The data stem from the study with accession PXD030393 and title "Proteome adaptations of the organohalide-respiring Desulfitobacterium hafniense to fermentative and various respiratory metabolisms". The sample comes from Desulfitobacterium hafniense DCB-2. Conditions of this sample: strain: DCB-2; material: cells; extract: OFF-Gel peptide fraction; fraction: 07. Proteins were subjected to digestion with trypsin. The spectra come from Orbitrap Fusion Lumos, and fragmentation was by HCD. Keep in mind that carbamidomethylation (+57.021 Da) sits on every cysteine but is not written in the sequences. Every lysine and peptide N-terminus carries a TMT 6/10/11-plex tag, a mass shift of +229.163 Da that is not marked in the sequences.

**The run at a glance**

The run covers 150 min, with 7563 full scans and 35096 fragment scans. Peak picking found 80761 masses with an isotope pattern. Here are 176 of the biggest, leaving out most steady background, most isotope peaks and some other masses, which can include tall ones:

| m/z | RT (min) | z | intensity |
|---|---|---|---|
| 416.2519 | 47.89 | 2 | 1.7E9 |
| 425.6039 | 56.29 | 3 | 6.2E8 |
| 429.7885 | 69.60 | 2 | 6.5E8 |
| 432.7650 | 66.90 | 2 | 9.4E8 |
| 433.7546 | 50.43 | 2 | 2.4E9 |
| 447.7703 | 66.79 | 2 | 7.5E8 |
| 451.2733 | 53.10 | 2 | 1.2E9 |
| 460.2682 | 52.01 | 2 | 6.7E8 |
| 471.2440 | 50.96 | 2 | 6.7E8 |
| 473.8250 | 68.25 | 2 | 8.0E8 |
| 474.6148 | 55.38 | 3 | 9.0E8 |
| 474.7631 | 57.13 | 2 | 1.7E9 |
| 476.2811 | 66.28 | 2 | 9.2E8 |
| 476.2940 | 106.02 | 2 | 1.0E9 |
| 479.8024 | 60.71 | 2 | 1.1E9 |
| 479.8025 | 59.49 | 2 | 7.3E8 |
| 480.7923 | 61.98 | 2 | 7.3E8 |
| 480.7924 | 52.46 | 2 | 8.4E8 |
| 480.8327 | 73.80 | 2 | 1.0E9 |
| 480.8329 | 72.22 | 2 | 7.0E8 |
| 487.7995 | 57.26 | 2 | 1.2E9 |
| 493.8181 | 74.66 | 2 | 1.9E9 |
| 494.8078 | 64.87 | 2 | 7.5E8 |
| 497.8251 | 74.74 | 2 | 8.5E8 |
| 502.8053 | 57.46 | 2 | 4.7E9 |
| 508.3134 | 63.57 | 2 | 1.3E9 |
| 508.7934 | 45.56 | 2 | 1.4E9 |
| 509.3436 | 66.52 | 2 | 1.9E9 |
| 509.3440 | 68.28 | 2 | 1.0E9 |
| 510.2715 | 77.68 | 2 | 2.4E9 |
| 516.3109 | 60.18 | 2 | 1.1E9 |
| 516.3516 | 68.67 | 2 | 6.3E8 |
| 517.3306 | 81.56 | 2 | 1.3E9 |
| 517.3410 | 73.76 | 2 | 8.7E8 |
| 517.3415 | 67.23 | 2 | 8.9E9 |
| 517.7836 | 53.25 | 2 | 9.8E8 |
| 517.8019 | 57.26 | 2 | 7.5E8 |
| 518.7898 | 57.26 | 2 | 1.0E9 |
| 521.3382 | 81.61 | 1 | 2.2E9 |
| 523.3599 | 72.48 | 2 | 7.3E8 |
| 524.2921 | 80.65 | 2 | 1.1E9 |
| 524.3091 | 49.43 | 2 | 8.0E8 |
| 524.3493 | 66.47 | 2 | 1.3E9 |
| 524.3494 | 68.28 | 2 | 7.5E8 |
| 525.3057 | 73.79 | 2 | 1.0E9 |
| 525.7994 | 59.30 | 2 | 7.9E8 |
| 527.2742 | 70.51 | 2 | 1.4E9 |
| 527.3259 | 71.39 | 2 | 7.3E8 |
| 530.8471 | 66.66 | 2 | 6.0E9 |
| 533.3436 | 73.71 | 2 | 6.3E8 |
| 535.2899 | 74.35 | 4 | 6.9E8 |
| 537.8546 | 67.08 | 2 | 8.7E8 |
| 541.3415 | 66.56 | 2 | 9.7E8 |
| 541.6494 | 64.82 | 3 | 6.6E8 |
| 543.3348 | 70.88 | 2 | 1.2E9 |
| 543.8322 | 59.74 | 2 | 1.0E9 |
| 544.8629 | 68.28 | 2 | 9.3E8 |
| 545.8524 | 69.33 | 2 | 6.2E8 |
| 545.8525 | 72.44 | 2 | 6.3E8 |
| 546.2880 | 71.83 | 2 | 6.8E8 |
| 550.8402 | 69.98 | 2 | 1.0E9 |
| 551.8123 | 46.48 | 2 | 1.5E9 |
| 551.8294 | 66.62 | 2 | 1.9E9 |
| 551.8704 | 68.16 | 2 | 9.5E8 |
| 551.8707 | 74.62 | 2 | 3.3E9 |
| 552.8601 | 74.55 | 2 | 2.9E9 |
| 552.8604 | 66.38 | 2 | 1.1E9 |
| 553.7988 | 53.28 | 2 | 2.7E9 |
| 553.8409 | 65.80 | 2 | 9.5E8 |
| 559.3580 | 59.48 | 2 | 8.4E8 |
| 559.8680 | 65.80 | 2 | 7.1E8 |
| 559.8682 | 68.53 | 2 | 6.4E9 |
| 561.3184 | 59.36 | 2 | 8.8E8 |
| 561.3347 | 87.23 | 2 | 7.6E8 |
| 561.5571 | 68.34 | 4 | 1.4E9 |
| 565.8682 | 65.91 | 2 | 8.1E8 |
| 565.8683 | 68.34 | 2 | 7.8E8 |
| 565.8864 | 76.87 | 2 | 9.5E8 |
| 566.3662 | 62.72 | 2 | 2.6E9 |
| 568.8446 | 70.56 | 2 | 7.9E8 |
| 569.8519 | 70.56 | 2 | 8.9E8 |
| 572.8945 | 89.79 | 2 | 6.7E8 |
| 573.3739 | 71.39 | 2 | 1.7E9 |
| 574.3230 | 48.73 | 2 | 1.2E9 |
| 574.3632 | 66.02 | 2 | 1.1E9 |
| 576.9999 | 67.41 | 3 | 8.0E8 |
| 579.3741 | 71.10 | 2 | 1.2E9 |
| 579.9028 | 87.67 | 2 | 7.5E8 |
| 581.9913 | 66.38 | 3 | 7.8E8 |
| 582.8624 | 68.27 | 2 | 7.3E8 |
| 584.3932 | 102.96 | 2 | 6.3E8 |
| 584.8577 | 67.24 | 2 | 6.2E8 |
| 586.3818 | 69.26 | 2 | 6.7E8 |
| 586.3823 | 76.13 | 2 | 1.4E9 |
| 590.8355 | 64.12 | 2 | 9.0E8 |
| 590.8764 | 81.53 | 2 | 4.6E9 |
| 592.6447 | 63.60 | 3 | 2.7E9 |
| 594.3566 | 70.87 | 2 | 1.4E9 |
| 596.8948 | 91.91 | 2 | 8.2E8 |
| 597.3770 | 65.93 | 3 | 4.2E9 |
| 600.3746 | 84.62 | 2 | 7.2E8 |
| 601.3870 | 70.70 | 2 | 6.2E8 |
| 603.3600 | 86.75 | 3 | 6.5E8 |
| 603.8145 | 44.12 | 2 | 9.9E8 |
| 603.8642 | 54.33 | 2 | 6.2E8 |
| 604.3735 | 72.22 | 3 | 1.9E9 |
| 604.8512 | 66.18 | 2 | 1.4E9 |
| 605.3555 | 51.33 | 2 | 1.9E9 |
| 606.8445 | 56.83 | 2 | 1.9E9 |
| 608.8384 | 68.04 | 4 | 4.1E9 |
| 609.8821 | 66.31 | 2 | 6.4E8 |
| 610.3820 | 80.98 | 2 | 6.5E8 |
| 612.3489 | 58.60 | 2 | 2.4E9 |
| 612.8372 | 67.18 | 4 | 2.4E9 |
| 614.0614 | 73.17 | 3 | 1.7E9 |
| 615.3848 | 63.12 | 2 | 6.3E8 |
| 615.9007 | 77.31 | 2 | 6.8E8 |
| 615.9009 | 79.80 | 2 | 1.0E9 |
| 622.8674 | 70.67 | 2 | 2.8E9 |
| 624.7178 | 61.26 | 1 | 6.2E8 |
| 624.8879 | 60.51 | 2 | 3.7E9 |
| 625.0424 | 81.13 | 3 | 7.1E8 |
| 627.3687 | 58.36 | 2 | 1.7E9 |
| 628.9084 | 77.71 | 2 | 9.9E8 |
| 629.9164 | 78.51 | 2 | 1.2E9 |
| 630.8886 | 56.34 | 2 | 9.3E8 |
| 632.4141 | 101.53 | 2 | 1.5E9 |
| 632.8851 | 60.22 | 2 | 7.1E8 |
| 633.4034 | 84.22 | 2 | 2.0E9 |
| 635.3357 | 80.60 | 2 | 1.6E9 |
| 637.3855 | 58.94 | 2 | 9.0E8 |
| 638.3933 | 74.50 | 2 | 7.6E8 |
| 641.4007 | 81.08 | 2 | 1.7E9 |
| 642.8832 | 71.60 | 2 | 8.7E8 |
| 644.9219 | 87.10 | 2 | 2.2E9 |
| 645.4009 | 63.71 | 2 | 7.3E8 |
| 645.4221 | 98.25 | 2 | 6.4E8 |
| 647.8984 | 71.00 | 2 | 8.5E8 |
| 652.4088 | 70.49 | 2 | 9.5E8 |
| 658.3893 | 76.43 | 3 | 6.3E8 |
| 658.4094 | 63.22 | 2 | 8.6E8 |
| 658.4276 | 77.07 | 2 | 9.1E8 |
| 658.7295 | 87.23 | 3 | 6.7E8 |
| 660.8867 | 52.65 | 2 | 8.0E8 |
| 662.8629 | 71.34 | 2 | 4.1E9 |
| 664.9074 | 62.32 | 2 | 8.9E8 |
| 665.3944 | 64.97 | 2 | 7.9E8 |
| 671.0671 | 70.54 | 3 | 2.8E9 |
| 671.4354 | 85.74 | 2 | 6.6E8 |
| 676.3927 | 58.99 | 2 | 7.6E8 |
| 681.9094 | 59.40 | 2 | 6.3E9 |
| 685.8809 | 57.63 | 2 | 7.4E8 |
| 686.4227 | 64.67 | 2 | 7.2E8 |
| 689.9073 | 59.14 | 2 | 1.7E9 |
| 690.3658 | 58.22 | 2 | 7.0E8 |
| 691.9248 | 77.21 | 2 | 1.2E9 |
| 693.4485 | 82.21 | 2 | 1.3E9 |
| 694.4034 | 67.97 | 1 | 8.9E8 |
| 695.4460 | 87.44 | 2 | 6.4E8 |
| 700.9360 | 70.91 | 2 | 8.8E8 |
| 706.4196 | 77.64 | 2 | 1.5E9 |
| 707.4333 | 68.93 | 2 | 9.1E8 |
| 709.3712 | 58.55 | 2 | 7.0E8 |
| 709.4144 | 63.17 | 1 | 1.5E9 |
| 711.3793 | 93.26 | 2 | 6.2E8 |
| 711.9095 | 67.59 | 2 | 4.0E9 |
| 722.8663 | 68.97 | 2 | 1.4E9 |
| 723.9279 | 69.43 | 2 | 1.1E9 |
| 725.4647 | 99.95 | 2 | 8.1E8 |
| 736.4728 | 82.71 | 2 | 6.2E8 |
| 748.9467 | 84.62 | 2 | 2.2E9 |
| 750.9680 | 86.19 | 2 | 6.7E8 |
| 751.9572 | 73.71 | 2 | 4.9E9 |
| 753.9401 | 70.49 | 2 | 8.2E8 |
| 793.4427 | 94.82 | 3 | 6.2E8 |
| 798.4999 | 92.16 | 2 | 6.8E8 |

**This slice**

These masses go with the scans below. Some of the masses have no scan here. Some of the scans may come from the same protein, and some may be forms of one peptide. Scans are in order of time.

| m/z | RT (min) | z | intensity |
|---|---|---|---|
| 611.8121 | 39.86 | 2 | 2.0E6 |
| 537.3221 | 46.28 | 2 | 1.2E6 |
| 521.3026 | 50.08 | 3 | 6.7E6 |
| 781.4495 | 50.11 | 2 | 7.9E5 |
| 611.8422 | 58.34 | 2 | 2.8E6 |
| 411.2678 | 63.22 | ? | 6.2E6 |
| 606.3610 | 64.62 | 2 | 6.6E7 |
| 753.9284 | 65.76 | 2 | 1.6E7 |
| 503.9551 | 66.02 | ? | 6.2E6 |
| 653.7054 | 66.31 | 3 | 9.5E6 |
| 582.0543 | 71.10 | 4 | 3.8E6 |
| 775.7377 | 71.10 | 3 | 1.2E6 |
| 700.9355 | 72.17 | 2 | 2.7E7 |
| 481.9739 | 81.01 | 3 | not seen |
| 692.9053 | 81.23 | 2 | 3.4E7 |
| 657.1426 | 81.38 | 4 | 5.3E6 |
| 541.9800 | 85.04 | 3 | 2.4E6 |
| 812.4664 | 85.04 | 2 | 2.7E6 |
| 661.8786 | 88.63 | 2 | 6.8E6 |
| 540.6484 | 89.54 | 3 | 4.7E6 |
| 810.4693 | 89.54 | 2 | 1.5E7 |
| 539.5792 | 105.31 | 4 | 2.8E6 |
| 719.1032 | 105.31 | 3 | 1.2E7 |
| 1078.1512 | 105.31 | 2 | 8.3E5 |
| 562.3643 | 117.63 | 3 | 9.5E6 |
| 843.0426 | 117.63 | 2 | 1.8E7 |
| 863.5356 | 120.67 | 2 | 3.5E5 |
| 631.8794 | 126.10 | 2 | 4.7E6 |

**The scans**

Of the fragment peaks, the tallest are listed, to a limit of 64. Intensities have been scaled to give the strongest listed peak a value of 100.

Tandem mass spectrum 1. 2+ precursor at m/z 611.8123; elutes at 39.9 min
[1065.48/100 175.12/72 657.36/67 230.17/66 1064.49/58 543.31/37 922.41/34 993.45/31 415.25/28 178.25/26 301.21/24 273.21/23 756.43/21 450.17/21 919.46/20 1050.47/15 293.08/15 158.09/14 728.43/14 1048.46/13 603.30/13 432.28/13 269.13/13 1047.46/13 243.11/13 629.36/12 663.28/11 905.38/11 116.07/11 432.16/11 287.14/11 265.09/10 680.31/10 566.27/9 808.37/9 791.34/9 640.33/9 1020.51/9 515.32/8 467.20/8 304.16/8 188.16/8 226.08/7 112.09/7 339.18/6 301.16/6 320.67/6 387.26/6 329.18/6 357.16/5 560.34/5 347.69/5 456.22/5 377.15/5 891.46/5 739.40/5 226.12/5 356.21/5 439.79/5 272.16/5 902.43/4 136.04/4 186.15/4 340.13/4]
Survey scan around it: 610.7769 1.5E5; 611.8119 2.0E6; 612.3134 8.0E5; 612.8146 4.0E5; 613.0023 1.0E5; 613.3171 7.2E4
Identified fragments: 175.12 is y1; 657.36 is b4; 230.17 is cleaved tag; 543.31 is b3; 922.41 is y7; 415.25 is b2; 301.21 is b1; 273.21 is a1; 756.43 is b5; 450.17 is y3-NH3; 919.46 is b6; 293.08 is int. M[Dioxidation]E; 158.09 is y1-NH3; 728.43 is a5; 603.30 is precursor-NH3++; 243.11 is int. NQ; 629.36 is a4; 663.28 is y5-NH3; 905.38 is y7-NH3; 287.14 is y2-NH3; 265.09 is int. M[Dioxidation]E-CO; 680.31 is y5; 566.27 is y4; 808.37 is y6; 791.34 is y6-NH3; 640.33 is b4-NH3; 515.32 is a3; 467.20 is y3; 304.16 is y2; 112.09 is immonium R-NH3; 387.26 is a2; 357.16 is int. NQN; 456.22 is int. NQNV; 377.15 is int. NVM[Dioxidation]; 891.46 is a6; 739.40 is b5-NH3; 902.43 is b6-NH3
Plausible peptides: {"ANQNVM[Dioxidation]ER": "fairly confident, 90%"}

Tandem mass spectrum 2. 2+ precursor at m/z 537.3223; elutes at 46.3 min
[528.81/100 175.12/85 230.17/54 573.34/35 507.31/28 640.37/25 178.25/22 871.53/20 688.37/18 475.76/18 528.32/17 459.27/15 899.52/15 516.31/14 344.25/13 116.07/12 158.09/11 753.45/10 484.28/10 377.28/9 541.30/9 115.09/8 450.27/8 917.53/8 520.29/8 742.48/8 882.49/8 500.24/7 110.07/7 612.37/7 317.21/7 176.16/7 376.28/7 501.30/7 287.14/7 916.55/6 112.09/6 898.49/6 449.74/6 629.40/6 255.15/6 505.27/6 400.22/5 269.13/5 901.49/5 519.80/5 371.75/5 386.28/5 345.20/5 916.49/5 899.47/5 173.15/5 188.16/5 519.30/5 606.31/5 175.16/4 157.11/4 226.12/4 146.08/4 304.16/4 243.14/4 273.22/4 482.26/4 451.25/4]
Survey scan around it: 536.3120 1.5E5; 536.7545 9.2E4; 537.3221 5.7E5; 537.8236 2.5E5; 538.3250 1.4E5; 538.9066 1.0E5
Identified fragments: 528.81 is precursor-NH3++; 175.12 is y1; 230.17 is cleaved tag; 573.34 is y5; 640.37 is b4-NH3; 871.53 is a6; 688.37 is y6; 528.32 is precursor-H2O++; 899.52 is b6; 158.09 is y1-NH3; 753.45 is b5-NH3; 484.28 is b2-NH3; 541.30 is b3-NH3; 450.27 is b6++; 882.49 is b6-NH3; 501.30 is b2; 287.14 is y2-NH3; 112.09 is immonium R-NH3; 400.22 is y3-NH3; 386.28 is b1; 157.11 is y1-H2O; 304.16 is y2; 243.14 is int. LE
Plausible peptides: {"RDGVLER": "confident, 98%"}

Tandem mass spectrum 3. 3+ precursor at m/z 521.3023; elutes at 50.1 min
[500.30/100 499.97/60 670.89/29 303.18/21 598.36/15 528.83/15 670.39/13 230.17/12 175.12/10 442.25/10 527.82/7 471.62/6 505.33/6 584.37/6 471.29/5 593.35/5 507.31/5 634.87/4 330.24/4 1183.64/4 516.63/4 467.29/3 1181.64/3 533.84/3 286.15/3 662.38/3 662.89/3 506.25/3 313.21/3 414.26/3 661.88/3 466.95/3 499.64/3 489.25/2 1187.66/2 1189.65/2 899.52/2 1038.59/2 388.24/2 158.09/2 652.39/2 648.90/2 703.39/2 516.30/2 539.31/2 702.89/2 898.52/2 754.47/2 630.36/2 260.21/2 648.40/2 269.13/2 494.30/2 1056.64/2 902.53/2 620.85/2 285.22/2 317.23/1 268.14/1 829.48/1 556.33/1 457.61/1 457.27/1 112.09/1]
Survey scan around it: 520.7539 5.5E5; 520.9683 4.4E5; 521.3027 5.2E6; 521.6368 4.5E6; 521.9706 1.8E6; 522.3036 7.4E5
Identified fragments: 500.30 is precursor-CH4SO+++ isotope; 499.97 is precursor-CH4SO+++; 303.18 is y2; 528.83 is y7++; 230.17 is cleaved tag; 175.12 is y1; 442.25 is b2-CH4SO; 471.29 is y6-H2O++; 593.35 is y8++; 286.15 is y2-NH3; 506.25 is b2; 489.25 is y4; 158.09 is y1-NH3; 652.39 is b4-CH4SO; 539.31 is b3-CH4SO; 630.36 is b7++; 1056.64 is y7; 829.48 is y5-NH3; 112.09 is immonium R-NH3
Plausible peptides: {"M[Oxidation]EPIKGEQR": "confident, 99%"}

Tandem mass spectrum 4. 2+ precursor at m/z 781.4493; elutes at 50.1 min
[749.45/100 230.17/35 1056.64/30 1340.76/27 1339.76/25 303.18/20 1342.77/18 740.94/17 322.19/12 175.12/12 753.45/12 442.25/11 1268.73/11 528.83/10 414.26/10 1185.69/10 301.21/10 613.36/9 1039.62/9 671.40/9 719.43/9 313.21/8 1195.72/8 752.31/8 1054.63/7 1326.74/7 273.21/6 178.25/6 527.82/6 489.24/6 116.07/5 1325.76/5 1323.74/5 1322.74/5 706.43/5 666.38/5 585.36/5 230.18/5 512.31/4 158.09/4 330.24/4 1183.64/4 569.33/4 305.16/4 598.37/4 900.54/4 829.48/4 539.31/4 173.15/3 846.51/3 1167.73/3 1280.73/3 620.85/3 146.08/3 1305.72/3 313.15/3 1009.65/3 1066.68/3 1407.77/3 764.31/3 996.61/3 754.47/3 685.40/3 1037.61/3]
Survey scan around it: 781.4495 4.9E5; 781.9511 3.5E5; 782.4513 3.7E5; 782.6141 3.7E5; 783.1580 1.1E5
The same neutral mass as scan 3, in a different charge state and at about the same time. The peaks in common include scan 3's y1, y2, y4, y7 and y7++.
Identified fragments: 749.45 is precursor-CH4SO++; 230.17 is cleaved tag; 1056.64 is y7; 303.18 is y2; 175.12 is y1; 442.25 is b2-CH4SO; 528.83 is y7++; 1185.69 is y8; 1039.62 is y7-NH3; 1195.72 is b7-CH4SO; 489.24 is y4; 158.09 is y1-NH3; 829.48 is y5-NH3; 539.31 is b3-CH4SO; 846.51 is y5; 1009.65 is b5-CH4SO; 1066.68 is b6-CH4SO
Plausible peptides: {"M[Oxidation]EPIKGEQR": "confident, 99%"}

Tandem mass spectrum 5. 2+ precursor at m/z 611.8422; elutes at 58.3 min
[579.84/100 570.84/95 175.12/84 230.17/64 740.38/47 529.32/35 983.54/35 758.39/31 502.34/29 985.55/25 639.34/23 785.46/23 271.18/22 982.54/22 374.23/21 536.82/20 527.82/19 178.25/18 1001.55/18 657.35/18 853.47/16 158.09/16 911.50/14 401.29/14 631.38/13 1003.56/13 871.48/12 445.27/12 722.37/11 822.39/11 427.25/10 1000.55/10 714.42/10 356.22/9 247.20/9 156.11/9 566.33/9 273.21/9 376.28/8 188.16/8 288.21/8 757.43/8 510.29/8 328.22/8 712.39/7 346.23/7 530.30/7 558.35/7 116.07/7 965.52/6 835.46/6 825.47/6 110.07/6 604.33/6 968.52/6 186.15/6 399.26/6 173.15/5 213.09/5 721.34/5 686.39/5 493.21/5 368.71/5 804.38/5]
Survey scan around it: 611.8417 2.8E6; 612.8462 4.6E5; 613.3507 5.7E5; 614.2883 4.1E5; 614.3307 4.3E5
Identified fragments: 175.12 is y1; 230.17 is cleaved tag; 502.34 is y4; 271.18 is y2-NH3; 158.09 is y1-NH3; 401.29 is y3; 631.38 is y5; 822.39 is b5; 288.21 is y2; 721.34 is b4; 804.38 is b5-H2O
Plausible peptides: {"QAM[Dioxidation]ETIIR": "fairly confident, 85%"}

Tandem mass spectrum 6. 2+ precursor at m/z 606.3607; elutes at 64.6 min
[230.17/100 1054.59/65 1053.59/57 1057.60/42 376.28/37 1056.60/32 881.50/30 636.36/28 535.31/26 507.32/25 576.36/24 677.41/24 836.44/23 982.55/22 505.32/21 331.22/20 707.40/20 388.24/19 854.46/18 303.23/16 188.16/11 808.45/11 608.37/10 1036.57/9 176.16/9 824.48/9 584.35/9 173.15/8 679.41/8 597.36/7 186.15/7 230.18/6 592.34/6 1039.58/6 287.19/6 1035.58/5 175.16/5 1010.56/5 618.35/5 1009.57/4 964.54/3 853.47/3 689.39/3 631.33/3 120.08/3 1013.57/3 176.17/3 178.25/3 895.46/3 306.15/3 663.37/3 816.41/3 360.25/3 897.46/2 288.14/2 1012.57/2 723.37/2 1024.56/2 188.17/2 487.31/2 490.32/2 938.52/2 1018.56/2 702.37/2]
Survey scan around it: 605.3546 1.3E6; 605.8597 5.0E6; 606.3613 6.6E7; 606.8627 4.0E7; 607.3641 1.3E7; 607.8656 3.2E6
Identified fragments: 230.17 is cleaved tag; 376.28 is y1; 881.50 is y6; 636.36 is b4; 535.31 is b3; 507.32 is a3; 576.36 is y3; 677.41 is y4; 836.44 is b6; 505.32 is y2; 331.22 is b1; 707.40 is b5; 388.24 is b2; 303.23 is a1; 808.45 is a6; 608.37 is a4; 824.48 is y5; 679.41 is a5; 597.36 is precursor-H2O++; 618.35 is b4-H2O; 689.39 is b5-H2O; 120.08 is immonium F; 306.15 is int. GFT; 360.25 is a2; 288.14 is int. GFT-H2O; 487.31 is y2-H2O
Plausible peptides: {"TGFTAEK": "confident, 99%"}

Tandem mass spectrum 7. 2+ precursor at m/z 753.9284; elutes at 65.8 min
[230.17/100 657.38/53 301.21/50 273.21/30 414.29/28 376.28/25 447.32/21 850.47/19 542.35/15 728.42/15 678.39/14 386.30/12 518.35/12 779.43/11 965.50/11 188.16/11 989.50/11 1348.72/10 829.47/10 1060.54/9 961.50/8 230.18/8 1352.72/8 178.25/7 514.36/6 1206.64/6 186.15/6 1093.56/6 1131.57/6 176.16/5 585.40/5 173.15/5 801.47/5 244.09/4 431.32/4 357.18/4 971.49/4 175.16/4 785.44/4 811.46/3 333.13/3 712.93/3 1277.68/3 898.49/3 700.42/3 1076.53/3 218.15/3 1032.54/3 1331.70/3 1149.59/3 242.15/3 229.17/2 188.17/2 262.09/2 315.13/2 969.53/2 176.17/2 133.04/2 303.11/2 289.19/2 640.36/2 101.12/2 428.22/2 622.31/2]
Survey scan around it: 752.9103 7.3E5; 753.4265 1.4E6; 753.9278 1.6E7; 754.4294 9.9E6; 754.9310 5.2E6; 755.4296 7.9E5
Identified fragments: 230.17 is cleaved tag; 657.38 is b4; 301.21 is b1; 273.21 is a1; 414.29 is b2; 376.28 is y1; 447.32 is y2; 850.47 is y6; 542.35 is b3; 728.42 is b5; 678.39 is y4; 386.30 is a2; 518.35 is y3; 779.43 is y5; 965.50 is y7; 989.50 is b7; 829.47 is b6; 1060.54 is b8; 961.50 is a7; 514.36 is a3; 1206.64 is y9; 1093.56 is y8; 1131.57 is b9; 801.47 is a6; 244.09 is int. QD; 357.18 is int. LQD; 971.49 is b7-H2O; 811.46 is b6-H2O; 333.13 is int. ATC; 700.42 is a5; 1076.53 is y8-NH3; 1032.54 is a8; 242.15 is int. LQ; 262.09 is int. TC; 315.13 is int. QDA; 133.04 is immonium C(cam); 303.11 is int. CAA; 640.36 is b4-NH3; 428.22 is int. LQDA
Plausible peptides: {"ALQDATCAAK": "confident, 99%"}

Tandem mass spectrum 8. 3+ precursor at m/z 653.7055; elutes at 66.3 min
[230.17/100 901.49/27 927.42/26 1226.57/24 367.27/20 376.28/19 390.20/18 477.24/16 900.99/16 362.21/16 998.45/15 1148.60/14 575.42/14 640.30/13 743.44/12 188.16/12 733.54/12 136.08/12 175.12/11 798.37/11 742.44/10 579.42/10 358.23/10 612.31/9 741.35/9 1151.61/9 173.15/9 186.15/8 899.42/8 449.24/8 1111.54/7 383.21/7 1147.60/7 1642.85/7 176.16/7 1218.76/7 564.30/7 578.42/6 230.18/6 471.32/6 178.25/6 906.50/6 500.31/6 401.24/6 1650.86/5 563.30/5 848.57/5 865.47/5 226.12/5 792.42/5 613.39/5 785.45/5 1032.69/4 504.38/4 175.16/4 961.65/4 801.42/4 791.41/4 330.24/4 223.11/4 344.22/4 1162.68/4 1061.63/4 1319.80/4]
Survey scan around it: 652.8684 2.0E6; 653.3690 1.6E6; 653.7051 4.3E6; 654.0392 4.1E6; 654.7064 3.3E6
Identified fragments: 230.17 is cleaved tag; 927.42 is b6; 1226.57 is b9; 367.27 is y2++; 376.28 is y1; 390.20 is b1; 477.24 is b2; 362.21 is a1; 998.45 is b7; 640.30 is b3; 733.54 is y2; 136.08 is immonium Y; 798.37 is b5; 612.31 is a3; 741.35 is b4; 899.42 is a6; 449.24 is a2; 1111.54 is b8; 1218.76 is y7; 848.57 is y3; 792.42 is b10++; 785.45 is y10++; 1032.69 is y5; 961.65 is y4; 1319.80 is y8
Plausible peptides: {"CSYTGEALDKK": "confident, 99%"}

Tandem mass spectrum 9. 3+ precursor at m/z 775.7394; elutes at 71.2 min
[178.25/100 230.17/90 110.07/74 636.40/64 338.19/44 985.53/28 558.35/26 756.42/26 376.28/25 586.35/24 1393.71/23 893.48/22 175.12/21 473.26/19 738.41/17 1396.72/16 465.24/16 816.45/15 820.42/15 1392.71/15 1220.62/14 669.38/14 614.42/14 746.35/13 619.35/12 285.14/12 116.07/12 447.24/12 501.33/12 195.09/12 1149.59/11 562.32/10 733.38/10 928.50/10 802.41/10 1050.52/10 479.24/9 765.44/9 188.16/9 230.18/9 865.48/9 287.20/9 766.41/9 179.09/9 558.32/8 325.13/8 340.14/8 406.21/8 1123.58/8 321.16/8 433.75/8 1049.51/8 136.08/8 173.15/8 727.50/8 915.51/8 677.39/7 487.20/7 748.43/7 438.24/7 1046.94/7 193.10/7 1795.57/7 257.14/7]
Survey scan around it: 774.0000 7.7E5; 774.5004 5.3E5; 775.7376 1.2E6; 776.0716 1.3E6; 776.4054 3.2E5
Identified fragments: 230.17 is cleaved tag; 110.07 is immonium H; 636.40 is y3; 985.53 is y6; 558.35 is a4; 756.42 is b6-CH4SO; 376.28 is y1; 586.35 is b4; 893.48 is b7-CH4SO; 473.26 is b3; 820.42 is b6; 669.38 is b5-CH4SO; 733.38 is b5; 928.50 is y5; 802.41 is b6-H2O; 479.24 is b7++; 765.44 is y4; 287.20 is b1; 136.08 is immonium Y; 487.20 is int. HGYE
Plausible peptides: {"GEGIM[Oxidation]SHVFHGYEPYK": "confident, 99%"}

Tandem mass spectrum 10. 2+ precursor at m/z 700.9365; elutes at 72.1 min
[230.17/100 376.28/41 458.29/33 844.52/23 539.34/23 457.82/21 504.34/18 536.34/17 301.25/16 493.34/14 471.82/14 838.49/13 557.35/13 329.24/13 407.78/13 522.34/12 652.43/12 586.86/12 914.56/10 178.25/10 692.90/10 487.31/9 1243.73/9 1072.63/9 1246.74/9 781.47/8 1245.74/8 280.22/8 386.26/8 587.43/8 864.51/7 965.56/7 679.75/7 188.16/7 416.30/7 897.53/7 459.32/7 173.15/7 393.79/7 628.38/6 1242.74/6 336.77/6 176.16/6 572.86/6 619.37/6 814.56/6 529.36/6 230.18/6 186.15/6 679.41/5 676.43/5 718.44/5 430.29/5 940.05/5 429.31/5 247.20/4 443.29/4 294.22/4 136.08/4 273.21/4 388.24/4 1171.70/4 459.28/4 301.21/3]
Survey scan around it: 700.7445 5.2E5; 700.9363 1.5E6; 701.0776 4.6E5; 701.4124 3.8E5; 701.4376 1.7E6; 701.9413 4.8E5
Identified fragments: 230.17 is cleaved tag; 376.28 is y1; 504.34 is y3; 301.25 is a1; 329.24 is b1; 914.56 is y7; 487.31 is b3; 1072.63 is y9; 386.26 is b2; 897.53 is b7; 459.32 is a3; 619.37 is y4; 718.44 is y5; 430.29 is y2-NH3; 429.31 is y2-H2O
Plausible peptides: {"VGTPVVDGAK": "fairly confident, 90%", "VEVPASNVK": "doubtful, 5%"}
Different peptides fit this precursor.

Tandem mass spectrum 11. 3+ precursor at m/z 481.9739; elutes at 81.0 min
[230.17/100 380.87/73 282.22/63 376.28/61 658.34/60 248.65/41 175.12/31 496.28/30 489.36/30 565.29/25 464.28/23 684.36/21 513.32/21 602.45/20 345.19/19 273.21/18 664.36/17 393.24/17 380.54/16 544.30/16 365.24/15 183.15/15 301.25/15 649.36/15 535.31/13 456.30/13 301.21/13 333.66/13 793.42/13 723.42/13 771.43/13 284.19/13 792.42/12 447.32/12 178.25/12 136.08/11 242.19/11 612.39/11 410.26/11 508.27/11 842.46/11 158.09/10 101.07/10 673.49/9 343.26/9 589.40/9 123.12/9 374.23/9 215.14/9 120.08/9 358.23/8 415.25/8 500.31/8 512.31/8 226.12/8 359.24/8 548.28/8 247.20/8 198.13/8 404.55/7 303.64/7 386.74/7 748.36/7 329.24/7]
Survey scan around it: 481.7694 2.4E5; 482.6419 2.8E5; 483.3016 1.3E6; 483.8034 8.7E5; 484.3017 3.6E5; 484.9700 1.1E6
Identified fragments: 230.17 is cleaved tag; 376.28 is y1; 658.34 is b4; 489.36 is y2; 602.45 is y3; 544.30 is b3; 771.43 is b5; 842.46 is b6; 101.07 is immonium Q; 673.49 is y4; 358.23 is b1; 415.25 is b2
Plausible peptides: {"QGENIALIK": "confident, 99%"}

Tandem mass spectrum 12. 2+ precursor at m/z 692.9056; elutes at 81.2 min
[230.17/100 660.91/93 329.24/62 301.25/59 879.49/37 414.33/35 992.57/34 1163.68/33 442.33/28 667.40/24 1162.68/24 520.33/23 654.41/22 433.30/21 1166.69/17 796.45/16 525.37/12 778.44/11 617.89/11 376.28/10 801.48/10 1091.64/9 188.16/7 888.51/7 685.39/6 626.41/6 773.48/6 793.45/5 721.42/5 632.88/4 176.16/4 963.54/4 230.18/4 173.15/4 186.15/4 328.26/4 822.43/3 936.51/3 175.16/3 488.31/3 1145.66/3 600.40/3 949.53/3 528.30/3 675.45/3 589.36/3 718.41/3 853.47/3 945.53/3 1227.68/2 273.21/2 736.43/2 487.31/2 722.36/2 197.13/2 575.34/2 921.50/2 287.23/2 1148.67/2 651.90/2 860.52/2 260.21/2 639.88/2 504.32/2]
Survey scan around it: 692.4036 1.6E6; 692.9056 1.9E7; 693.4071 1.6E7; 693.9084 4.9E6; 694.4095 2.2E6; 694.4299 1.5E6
Identified fragments: 230.17 is cleaved tag; 660.91 is precursor-CH4SO++; 329.24 is b1; 301.25 is a1; 879.49 is y6-CH4SO; 414.33 is a2; 992.57 is y7-CH4SO; 442.33 is b2; 667.40 is y4; 520.33 is y3; 654.41 is b4-CH4SO; 433.30 is y2; 796.45 is y5; 525.37 is b3-CH4SO; 778.44 is y5-H2O; 376.28 is y1; 801.48 is b5-CH4SO; 888.51 is b6-CH4SO; 589.36 is b3; 718.41 is b4; 945.53 is b7-CH4SO
Plausible peptides: {"VIM[Oxidation]EFSGK": "confident, 99%"}

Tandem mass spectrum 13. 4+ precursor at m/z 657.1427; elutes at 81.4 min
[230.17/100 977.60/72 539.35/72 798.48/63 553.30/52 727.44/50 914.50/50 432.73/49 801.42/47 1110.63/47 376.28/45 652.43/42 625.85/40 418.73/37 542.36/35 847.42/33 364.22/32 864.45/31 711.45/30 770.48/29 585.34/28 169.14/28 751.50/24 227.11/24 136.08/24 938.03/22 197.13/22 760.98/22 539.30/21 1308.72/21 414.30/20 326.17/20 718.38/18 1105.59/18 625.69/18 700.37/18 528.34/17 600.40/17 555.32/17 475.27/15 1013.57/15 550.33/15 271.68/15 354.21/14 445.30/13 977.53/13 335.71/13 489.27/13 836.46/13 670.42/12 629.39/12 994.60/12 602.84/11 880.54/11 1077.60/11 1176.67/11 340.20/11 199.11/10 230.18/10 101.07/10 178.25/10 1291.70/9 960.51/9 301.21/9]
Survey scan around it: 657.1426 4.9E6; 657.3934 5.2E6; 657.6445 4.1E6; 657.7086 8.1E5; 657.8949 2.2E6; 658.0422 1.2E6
Identified fragments: 230.17 is cleaved tag; 977.60 is y6; 539.35 is y2; 553.30 is b7++; 432.73 is b5++; 376.28 is y1; 652.43 is y3; 542.36 is int. SKP; 847.42 is b5-NH3; 864.45 is b5; 711.45 is y8++; 751.50 is y4; 227.11 is int. PE; 136.08 is immonium Y; 938.03 is b12++; 760.98 is y9++; 326.17 is int. PEV; 718.38 is b4-NH3; 1105.59 is b7; 625.69 is b12+++; 555.32 is b3-NH3; 550.33 is b10+++; 445.30 is int. SK; 977.53 is b6; 489.27 is b6++; 836.46 is a5; 602.84 is b8++; 880.54 is y5; 1077.60 is a7; 199.11 is int. PE-CO; 101.07 is immonium Q; 1291.70 is b9; 960.51 is b6-NH3
Plausible peptides: {"REGYELQVSKPEVIYK": "confident, 99%"}

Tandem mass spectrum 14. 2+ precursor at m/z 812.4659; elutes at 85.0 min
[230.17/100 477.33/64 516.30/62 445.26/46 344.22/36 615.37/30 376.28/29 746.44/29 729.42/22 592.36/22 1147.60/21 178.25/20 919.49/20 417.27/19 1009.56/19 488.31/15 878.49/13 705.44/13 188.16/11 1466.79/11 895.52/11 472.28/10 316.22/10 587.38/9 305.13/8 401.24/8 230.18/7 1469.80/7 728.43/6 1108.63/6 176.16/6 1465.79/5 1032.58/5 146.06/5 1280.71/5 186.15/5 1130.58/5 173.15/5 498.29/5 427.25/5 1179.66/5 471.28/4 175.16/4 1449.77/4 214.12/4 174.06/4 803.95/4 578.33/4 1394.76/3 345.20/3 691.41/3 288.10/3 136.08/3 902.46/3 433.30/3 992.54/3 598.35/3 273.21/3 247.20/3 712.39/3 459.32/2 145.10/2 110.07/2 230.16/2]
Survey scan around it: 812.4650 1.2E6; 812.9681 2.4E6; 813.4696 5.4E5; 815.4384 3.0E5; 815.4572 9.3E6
Identified fragments: 230.17 is cleaved tag; 477.33 is y2; 516.30 is b3; 445.26 is b2; 344.22 is b1; 615.37 is b4; 376.28 is y1; 729.42 is b5; 592.36 is y3; 1147.60 is b8; 919.49 is b6; 417.27 is a2; 1009.56 is y6; 488.31 is a3; 878.49 is y5-NH3; 705.44 is y4; 895.52 is y5; 316.22 is a1; 587.38 is a4; 305.13 is int. NW[Trp->Kynurenin]; 1108.63 is y7; 1032.58 is b7; 1280.71 is y9; 1130.58 is b8-NH3; 498.29 is b3-H2O; 427.25 is b2-H2O; 1179.66 is y8; 214.12 is int. VN; 803.95 is precursor-NH3++; 902.46 is b6-NH3; 992.54 is y6-NH3; 598.35 is b4-NH3; 712.39 is b5-NH3; 459.32 is y2-H2O
Plausible peptides: {"NTAVNW[Trp->Kynurenin]LDTK": "fairly confident, 90%"}

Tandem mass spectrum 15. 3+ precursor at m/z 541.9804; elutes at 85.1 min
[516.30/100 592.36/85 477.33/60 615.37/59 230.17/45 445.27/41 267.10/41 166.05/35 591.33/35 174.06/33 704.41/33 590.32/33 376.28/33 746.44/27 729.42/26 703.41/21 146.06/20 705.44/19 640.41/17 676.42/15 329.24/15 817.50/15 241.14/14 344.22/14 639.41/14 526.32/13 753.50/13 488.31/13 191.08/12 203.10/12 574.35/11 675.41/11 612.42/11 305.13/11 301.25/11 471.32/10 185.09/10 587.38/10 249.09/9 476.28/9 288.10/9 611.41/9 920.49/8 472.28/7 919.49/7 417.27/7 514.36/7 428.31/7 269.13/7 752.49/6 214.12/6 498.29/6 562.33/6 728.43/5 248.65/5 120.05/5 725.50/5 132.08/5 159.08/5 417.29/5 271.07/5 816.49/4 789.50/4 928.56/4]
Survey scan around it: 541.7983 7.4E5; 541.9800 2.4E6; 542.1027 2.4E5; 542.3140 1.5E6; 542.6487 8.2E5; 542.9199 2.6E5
The same neutral mass as scan 14, in a different charge state and at about the same time. Shared peaks include scan 14's b3, b4, b5, b6, y1, y2, y3 and y4.
Identified fragments: 516.30 is b3; 592.36 is y3; 477.33 is y2; 615.37 is b4; 230.17 is cleaved tag; 445.27 is b2; 376.28 is y1; 729.42 is b5; 705.44 is y4; 344.22 is b1; 488.31 is a3; 574.35 is y3-H2O; 305.13 is int. NW[Trp->Kynurenin]; 587.38 is a4; 920.49 is b6 isotope; 919.49 is b6; 417.27 is a2; 214.12 is int. VN; 498.29 is b3-H2O
Plausible peptides: {"NTAVNW[Trp->Kynurenin]LDTK": "fairly confident, 90%"}

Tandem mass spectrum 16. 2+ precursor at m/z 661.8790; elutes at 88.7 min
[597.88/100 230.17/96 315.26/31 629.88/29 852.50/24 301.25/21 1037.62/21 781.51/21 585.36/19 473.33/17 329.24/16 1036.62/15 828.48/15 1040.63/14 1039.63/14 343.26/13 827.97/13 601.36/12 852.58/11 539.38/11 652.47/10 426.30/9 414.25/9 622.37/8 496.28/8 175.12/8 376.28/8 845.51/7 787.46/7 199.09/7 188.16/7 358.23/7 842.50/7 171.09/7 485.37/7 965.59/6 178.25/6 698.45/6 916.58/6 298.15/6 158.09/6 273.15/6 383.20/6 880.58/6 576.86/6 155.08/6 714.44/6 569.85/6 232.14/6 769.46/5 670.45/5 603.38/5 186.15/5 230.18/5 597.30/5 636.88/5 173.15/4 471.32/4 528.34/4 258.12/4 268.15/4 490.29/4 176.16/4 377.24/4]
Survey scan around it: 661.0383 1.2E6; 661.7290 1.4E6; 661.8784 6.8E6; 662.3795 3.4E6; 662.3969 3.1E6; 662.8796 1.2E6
Identified fragments: 230.17 is cleaved tag; 315.26 is a1; 629.88 is precursor-CH4SO++; 781.51 is b5-CH4SO; 343.26 is b1; 539.38 is b3-CH4SO; 652.47 is b4-CH4SO; 426.30 is b2-CH4SO; 414.25 is y4-CH4SO; 175.12 is y1; 845.51 is b5; 698.45 is b4-H2O; 158.09 is y1-NH3; 880.58 is b6-CH4SO; 232.14 is y2; 769.46 is y7-CH4SO; 603.38 is b3; 490.29 is b2
Plausible peptides: {"IM[Oxidation]ILEVM[Oxidation]GR": "fairly confident, 90%"}

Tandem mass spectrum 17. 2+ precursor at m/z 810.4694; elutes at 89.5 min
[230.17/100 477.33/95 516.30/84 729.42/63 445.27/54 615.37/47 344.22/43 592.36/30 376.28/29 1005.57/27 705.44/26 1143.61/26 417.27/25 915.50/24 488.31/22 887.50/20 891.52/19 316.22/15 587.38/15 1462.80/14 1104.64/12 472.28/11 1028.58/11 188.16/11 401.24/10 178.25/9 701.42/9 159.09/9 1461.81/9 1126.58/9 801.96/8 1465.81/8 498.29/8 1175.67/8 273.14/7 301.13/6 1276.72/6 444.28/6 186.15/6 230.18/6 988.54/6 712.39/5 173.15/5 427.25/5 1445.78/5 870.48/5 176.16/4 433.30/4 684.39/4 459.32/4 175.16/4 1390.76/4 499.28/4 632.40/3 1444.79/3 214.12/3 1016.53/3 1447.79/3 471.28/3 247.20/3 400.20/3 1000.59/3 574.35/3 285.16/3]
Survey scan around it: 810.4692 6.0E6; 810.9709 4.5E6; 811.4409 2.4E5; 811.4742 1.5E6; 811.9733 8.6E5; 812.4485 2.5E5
Relative to scan 14, this peptide measures about 3.99 Da lighter. The peaks in common include that scan's b2, b3, b4, b5, y1, y2, y3 and y4. Moved by the same mass: that scan's b6 to 915.50, b7 to 1028.58, b8 to 1143.61, y5 to 891.52, y6 to 1005.57.
Identified fragments: 230.17 is cleaved tag; 477.33 is y2; 516.30 is b3; 729.42 is b5; 445.27 is b2; 615.37 is b4; 344.22 is b1; 592.36 is y3; 376.28 is y1; 1005.57 is y6; 705.44 is y4; 1143.61 is b8; 417.27 is a2; 915.50 is b6; 488.31 is a3; 887.50 is a6; 891.52 is y5; 316.22 is a1; 587.38 is a4; 1104.64 is y7; 1028.58 is b7; 701.42 is a5; 159.09 is immonium W; 1126.58 is b8-NH3; 801.96 is precursor-NH3++; 498.29 is b3-H2O; 1175.67 is y8; 273.14 is int. NW-CO; 301.13 is int. NW; 1276.72 is y9; 988.54 is y6-NH3; 712.39 is b5-NH3; 427.25 is b2-H2O; 459.32 is y2-H2O; 499.28 is b3-NH3; 214.12 is int. VN; 400.20 is int. VNW; 1000.59 is a7; 574.35 is y3-H2O; 285.16 is int. AVN
Plausible peptides: {"NTAVNWLDTK": "confident, 99%"}

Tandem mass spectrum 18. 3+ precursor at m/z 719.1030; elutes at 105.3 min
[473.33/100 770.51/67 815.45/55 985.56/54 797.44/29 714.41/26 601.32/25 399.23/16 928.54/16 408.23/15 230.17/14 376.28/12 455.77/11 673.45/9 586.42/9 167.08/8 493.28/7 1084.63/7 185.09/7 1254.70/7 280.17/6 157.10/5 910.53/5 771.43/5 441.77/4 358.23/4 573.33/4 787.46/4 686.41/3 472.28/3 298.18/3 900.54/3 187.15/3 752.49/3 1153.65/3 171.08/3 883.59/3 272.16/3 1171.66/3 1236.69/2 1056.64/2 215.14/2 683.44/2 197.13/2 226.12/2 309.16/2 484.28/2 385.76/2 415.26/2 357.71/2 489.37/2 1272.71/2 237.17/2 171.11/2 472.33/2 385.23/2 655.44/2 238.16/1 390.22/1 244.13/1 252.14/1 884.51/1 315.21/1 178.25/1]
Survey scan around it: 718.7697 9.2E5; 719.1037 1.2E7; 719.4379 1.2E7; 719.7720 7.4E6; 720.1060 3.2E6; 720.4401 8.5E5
Identified fragments: 473.33 is y2; 770.51 is y5; 815.45 is b6; 985.56 is b8; 797.44 is b6-H2O; 714.41 is b5; 601.32 is b4; 399.23 is int. STLP; 928.54 is b7; 230.17 is cleaved tag; 376.28 is y1; 673.45 is y4; 586.42 is y3; 167.08 is int. PS-H2O; 1084.63 is b9; 185.09 is int. PS; 1254.70 is b11-H2O; 280.17 is int. LPS-H2O; 157.10 is int. GV; 910.53 is b7-H2O; 358.23 is b1; 573.33 is a4; 787.46 is a6; 686.41 is a5; 472.28 is b3; 298.18 is int. LPS; 900.54 is a7; 187.15 is int. LT-CO; 752.49 is y5-H2O; 1153.65 is b10-H2O; 883.59 is y6; 272.16 is int. TIG; 1171.66 is b10; 1056.64 is a9; 215.14 is int. LT; 197.13 is int. LT-H2O; 226.12 is int. GVS-H2O; 385.76 is y5++; 415.26 is b2; 1272.71 is b11; 237.17 is y2++; 171.11 is int. IG; 655.44 is y4-H2O; 244.13 is int. GVS
Plausible peptides: {"QGGELTIGVSTLPSLPK": "confident, 99%"}

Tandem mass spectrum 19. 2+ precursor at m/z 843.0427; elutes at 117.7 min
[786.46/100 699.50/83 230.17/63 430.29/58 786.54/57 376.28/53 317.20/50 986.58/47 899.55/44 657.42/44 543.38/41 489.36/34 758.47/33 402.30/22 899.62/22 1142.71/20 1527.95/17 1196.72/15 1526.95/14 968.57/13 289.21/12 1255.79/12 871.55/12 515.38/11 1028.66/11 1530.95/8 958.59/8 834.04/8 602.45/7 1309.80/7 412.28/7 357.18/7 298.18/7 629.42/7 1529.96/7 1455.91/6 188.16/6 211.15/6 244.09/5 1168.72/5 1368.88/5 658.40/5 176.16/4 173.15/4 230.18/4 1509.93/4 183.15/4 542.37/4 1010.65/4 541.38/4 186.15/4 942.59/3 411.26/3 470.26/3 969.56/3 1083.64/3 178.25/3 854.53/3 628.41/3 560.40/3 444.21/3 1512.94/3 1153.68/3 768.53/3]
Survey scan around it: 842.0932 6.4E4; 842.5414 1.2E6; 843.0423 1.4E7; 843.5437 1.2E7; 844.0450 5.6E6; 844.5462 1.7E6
Identified fragments: 786.46 is b5; 699.50 is y4; 230.17 is cleaved tag; 430.29 is b2; 786.54 is y5; 376.28 is y1; 317.20 is b1; 986.58 is b7; 899.55 is b6; 657.42 is b4; 543.38 is b3; 489.36 is y2; 758.47 is a5; 402.30 is a2; 899.62 is y6; 1142.71 is y8; 1196.72 is b9; 968.57 is b7-H2O; 289.21 is a1; 1255.79 is y9; 871.55 is a6; 515.38 is a3; 1028.66 is y7; 958.59 is a7; 834.04 is precursor-H2O++; 602.45 is y3; 1309.80 is b10; 412.28 is b2-H2O; 357.18 is int. LNE; 298.18 is int. ISP; 629.42 is a4; 211.15 is int. PL; 244.09 is int. NE; 1168.72 is a9; 1368.88 is y10; 183.15 is int. PL-CO; 1010.65 is y7-H2O; 411.26 is int. ISPL; 470.26 is int. LLNE; 969.56 is b7-NH3; 1083.64 is b8; 444.21 is int. NEIS; 768.53 is y5-H2O
Plausible peptides: {"SLLNEISPLLK": "confident, 99%"}

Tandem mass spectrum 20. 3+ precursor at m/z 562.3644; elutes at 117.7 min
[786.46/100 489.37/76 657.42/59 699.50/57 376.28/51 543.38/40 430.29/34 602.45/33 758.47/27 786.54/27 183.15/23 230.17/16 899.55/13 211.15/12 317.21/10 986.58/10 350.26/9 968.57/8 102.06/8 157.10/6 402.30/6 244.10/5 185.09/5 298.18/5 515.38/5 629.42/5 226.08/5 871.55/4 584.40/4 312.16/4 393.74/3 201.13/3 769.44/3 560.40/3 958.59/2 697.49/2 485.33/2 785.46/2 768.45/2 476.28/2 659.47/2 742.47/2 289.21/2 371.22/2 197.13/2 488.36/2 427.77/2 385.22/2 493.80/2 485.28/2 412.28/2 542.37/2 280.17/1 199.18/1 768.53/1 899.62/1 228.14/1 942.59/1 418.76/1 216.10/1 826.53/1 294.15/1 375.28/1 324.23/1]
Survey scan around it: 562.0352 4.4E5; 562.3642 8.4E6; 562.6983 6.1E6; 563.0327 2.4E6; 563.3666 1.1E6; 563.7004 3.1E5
Same neutral mass as scan 19, in a different charge state and at about the same time. The peaks in common include that scan's b6, b7, y1, y2, y3, y4, y5 and y6.
Identified fragments: 786.46 is b5; 489.37 is y2; 657.42 is b4; 699.50 is y4; 376.28 is y1; 543.38 is b3; 430.29 is b2; 602.45 is y3; 758.47 is a5; 786.54 is y5; 183.15 is int. PL-CO; 230.17 is cleaved tag; 899.55 is b6; 211.15 is int. PL; 317.21 is b1; 986.58 is b7; 350.26 is y4++; 968.57 is b7-H2O; 102.06 is immonium E; 157.10 is int. SP-CO; 402.30 is a2; 244.10 is int. NE; 185.09 is int. SP; 298.18 is int. ISP; 515.38 is a3; 629.42 is a4; 226.08 is int. NE-H2O; 871.55 is a6; 201.13 is int. IS; 769.44 is b5-NH3; 958.59 is a7; 768.45 is b5-H2O; 289.21 is a1; 412.28 is b2-H2O; 280.17 is int. ISP-H2O; 768.53 is y5-H2O; 899.62 is y6; 228.14 is int. LN; 216.10 is int. NE-CO; 324.23 is int. PLL
Plausible peptides: {"SLLNEISPLLK": "confident, 99%"}
Probably mixed in: ALAVLEQAGLIK [z=3] - 485.33 is b3; 584.40 is b4; 659.47 is y4; 697.49 is b5; 826.53 is b6

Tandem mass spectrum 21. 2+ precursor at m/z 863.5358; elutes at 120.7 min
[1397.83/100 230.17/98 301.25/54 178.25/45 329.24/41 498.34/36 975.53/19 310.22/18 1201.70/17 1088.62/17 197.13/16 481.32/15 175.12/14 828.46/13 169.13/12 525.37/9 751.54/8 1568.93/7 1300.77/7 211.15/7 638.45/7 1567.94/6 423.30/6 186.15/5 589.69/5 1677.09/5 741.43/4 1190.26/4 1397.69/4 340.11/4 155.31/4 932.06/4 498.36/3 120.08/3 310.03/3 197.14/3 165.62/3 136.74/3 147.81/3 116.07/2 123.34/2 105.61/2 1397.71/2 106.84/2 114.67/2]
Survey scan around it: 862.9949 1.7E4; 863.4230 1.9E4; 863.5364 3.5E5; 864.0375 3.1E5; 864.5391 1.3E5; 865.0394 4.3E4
Identified fragments: 1397.83 is y13; 230.17 is cleaved tag; 301.25 is a1; 329.24 is b1; 498.34 is y4; 975.53 is y9; 310.22 is int. PVL; 1201.70 is y11; 1088.62 is y10; 197.13 is int. PV; 481.32 is y4-NH3; 175.12 is y1; 828.46 is y8; 169.13 is int. PV-CO; 525.37 is b3; 751.54 is b5; 1300.77 is y12; 211.15 is int. PL; 638.45 is b4; 423.30 is int. PVLL; 741.43 is y7; 120.08 is immonium F
Plausible peptides: {"VPVLLFSGGEPLIR": "confident, 99%"}

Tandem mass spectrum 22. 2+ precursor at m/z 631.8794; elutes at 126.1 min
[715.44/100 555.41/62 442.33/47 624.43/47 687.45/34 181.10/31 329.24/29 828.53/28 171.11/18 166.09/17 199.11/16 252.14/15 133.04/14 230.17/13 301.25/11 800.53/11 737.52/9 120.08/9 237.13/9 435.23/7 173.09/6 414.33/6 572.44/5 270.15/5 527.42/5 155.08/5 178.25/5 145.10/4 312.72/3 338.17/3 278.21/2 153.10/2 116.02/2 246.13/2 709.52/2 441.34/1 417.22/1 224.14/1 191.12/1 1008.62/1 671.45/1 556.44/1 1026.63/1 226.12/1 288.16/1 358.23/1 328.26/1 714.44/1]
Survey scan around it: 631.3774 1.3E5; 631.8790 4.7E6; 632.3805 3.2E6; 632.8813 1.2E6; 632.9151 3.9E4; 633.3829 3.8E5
Identified fragments: 715.44 is b4; 555.41 is b3; 442.33 is b2; 687.45 is a4; 181.10 is int. PT-H2O; 329.24 is b1; 828.53 is b5; 171.11 is int. PT-CO; 166.09 is y1; 199.11 is int. PT; 252.14 is int. PTA-H2O; 133.04 is immonium C(cam); 230.17 is cleaved tag; 301.25 is a1; 800.53 is a5; 120.08 is immonium F; 237.13 is y2; 435.23 is y4; 173.09 is int. TA; 414.33 is a2; 270.15 is int. PTA; 527.42 is a3; 155.08 is int. TA-H2O; 145.10 is int. TA-CO; 338.17 is y3; 417.22 is y4-H2O; 1008.62 is b7-H2O; 1026.63 is b7
Plausible peptides: {"VILCIPTAF": "confident, 99%"}

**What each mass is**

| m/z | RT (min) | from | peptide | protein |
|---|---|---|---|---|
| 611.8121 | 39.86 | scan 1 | ANQNVM[Dioxidation]ER | bipA |
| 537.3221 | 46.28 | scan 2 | RDGVLER | bipA |
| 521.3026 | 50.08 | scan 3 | M[Oxidation]EPIKGEQR | pfkA |
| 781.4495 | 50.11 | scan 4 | M[Oxidation]EPIKGEQR | pfkA |
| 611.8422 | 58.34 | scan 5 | QAM[Dioxidation]ETIIR | Mycofactocin maturase MftC (B8G2M0) |
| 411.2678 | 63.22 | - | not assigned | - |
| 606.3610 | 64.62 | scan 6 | TGFTAEK | Glutamine synthetase catalytic region (B8G265) |
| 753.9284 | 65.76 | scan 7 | ALQDATCAAK | Glutamine synthetase catalytic region (B8G265) |
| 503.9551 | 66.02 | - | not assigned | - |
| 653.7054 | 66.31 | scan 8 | CSYTGEALDKK | Glutamine synthetase catalytic region (B8G265) |
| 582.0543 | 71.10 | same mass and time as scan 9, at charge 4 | GEGIM[Oxidation]SHVFHGYEPYK | bipA |
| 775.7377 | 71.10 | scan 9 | GEGIM[Oxidation]SHVFHGYEPYK | bipA |
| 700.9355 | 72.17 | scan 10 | VGTPVVDGAK | rplU |
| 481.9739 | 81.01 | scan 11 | QGENIALIK | bipA |
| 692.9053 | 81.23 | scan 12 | VIM[Oxidation]EFSGK | Glutamine synthetase catalytic region (B8G265) |
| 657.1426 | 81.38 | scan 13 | REGYELQVSKPEVIYK | bipA |
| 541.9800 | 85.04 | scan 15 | NTAVNW[Trp->Kynurenin]LDTK | bipA |
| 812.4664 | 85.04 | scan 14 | NTAVNW[Trp->Kynurenin]LDTK | bipA |
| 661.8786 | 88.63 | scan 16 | IM[Oxidation]ILEVM[Oxidation]GR | pfkA |
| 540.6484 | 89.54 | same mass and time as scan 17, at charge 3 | NTAVNWLDTK | bipA |
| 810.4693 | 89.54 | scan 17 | NTAVNWLDTK | bipA |
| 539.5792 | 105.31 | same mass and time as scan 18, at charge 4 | QGGELTIGVSTLPSLPK | Glutamine synthetase catalytic region (B8G265) |
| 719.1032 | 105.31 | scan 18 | QGGELTIGVSTLPSLPK | Glutamine synthetase catalytic region (B8G265) |
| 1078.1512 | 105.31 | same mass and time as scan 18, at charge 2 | QGGELTIGVSTLPSLPK | Glutamine synthetase catalytic region (B8G265) |
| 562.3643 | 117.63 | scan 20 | SLLNEISPLLK | Glutamine synthetase catalytic region (B8G265) |
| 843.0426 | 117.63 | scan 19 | SLLNEISPLLK | Glutamine synthetase catalytic region (B8G265) |
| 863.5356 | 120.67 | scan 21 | VPVLLFSGGEPLIR | Mycofactocin maturase MftC (B8G2M0) |
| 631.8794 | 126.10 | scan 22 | VILCIPTAF | Glutamine synthetase catalytic region (B8G265) |

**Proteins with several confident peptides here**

- Scans 1, 2, 9, 11, 13, 14, 15 and 17: 6 peptides of Large ribosomal subunit assembly factor BipA (bipA, B8FWE0). These scans cover residues 35-42, 61-70, 234-249, 376-391 and 462-477 of its 610 residues.
- Scans 3, 4 and 16: 2 peptides of ATP-dependent 6-phosphofructokinase (pfkA, B8FUE2). These scans cover residues 1-9 and 188-196 of its 373 residues.
- Scans 5 and 21: 2 peptides of Mycofactocin maturase MftC (Dhaf_3352, B8G2M0). These scans cover residues 84-97 and 232-239 of its 391 residues.
- Scans 6, 7, 8, 12, 18, 19, 20 and 22: 7 peptides of Glutamine synthetase catalytic region (Dhaf_1327, B8G265). These scans cover residues 68-74, 87-94, 138-157, 412-428, 618-628 and 636-645 of its 697 residues.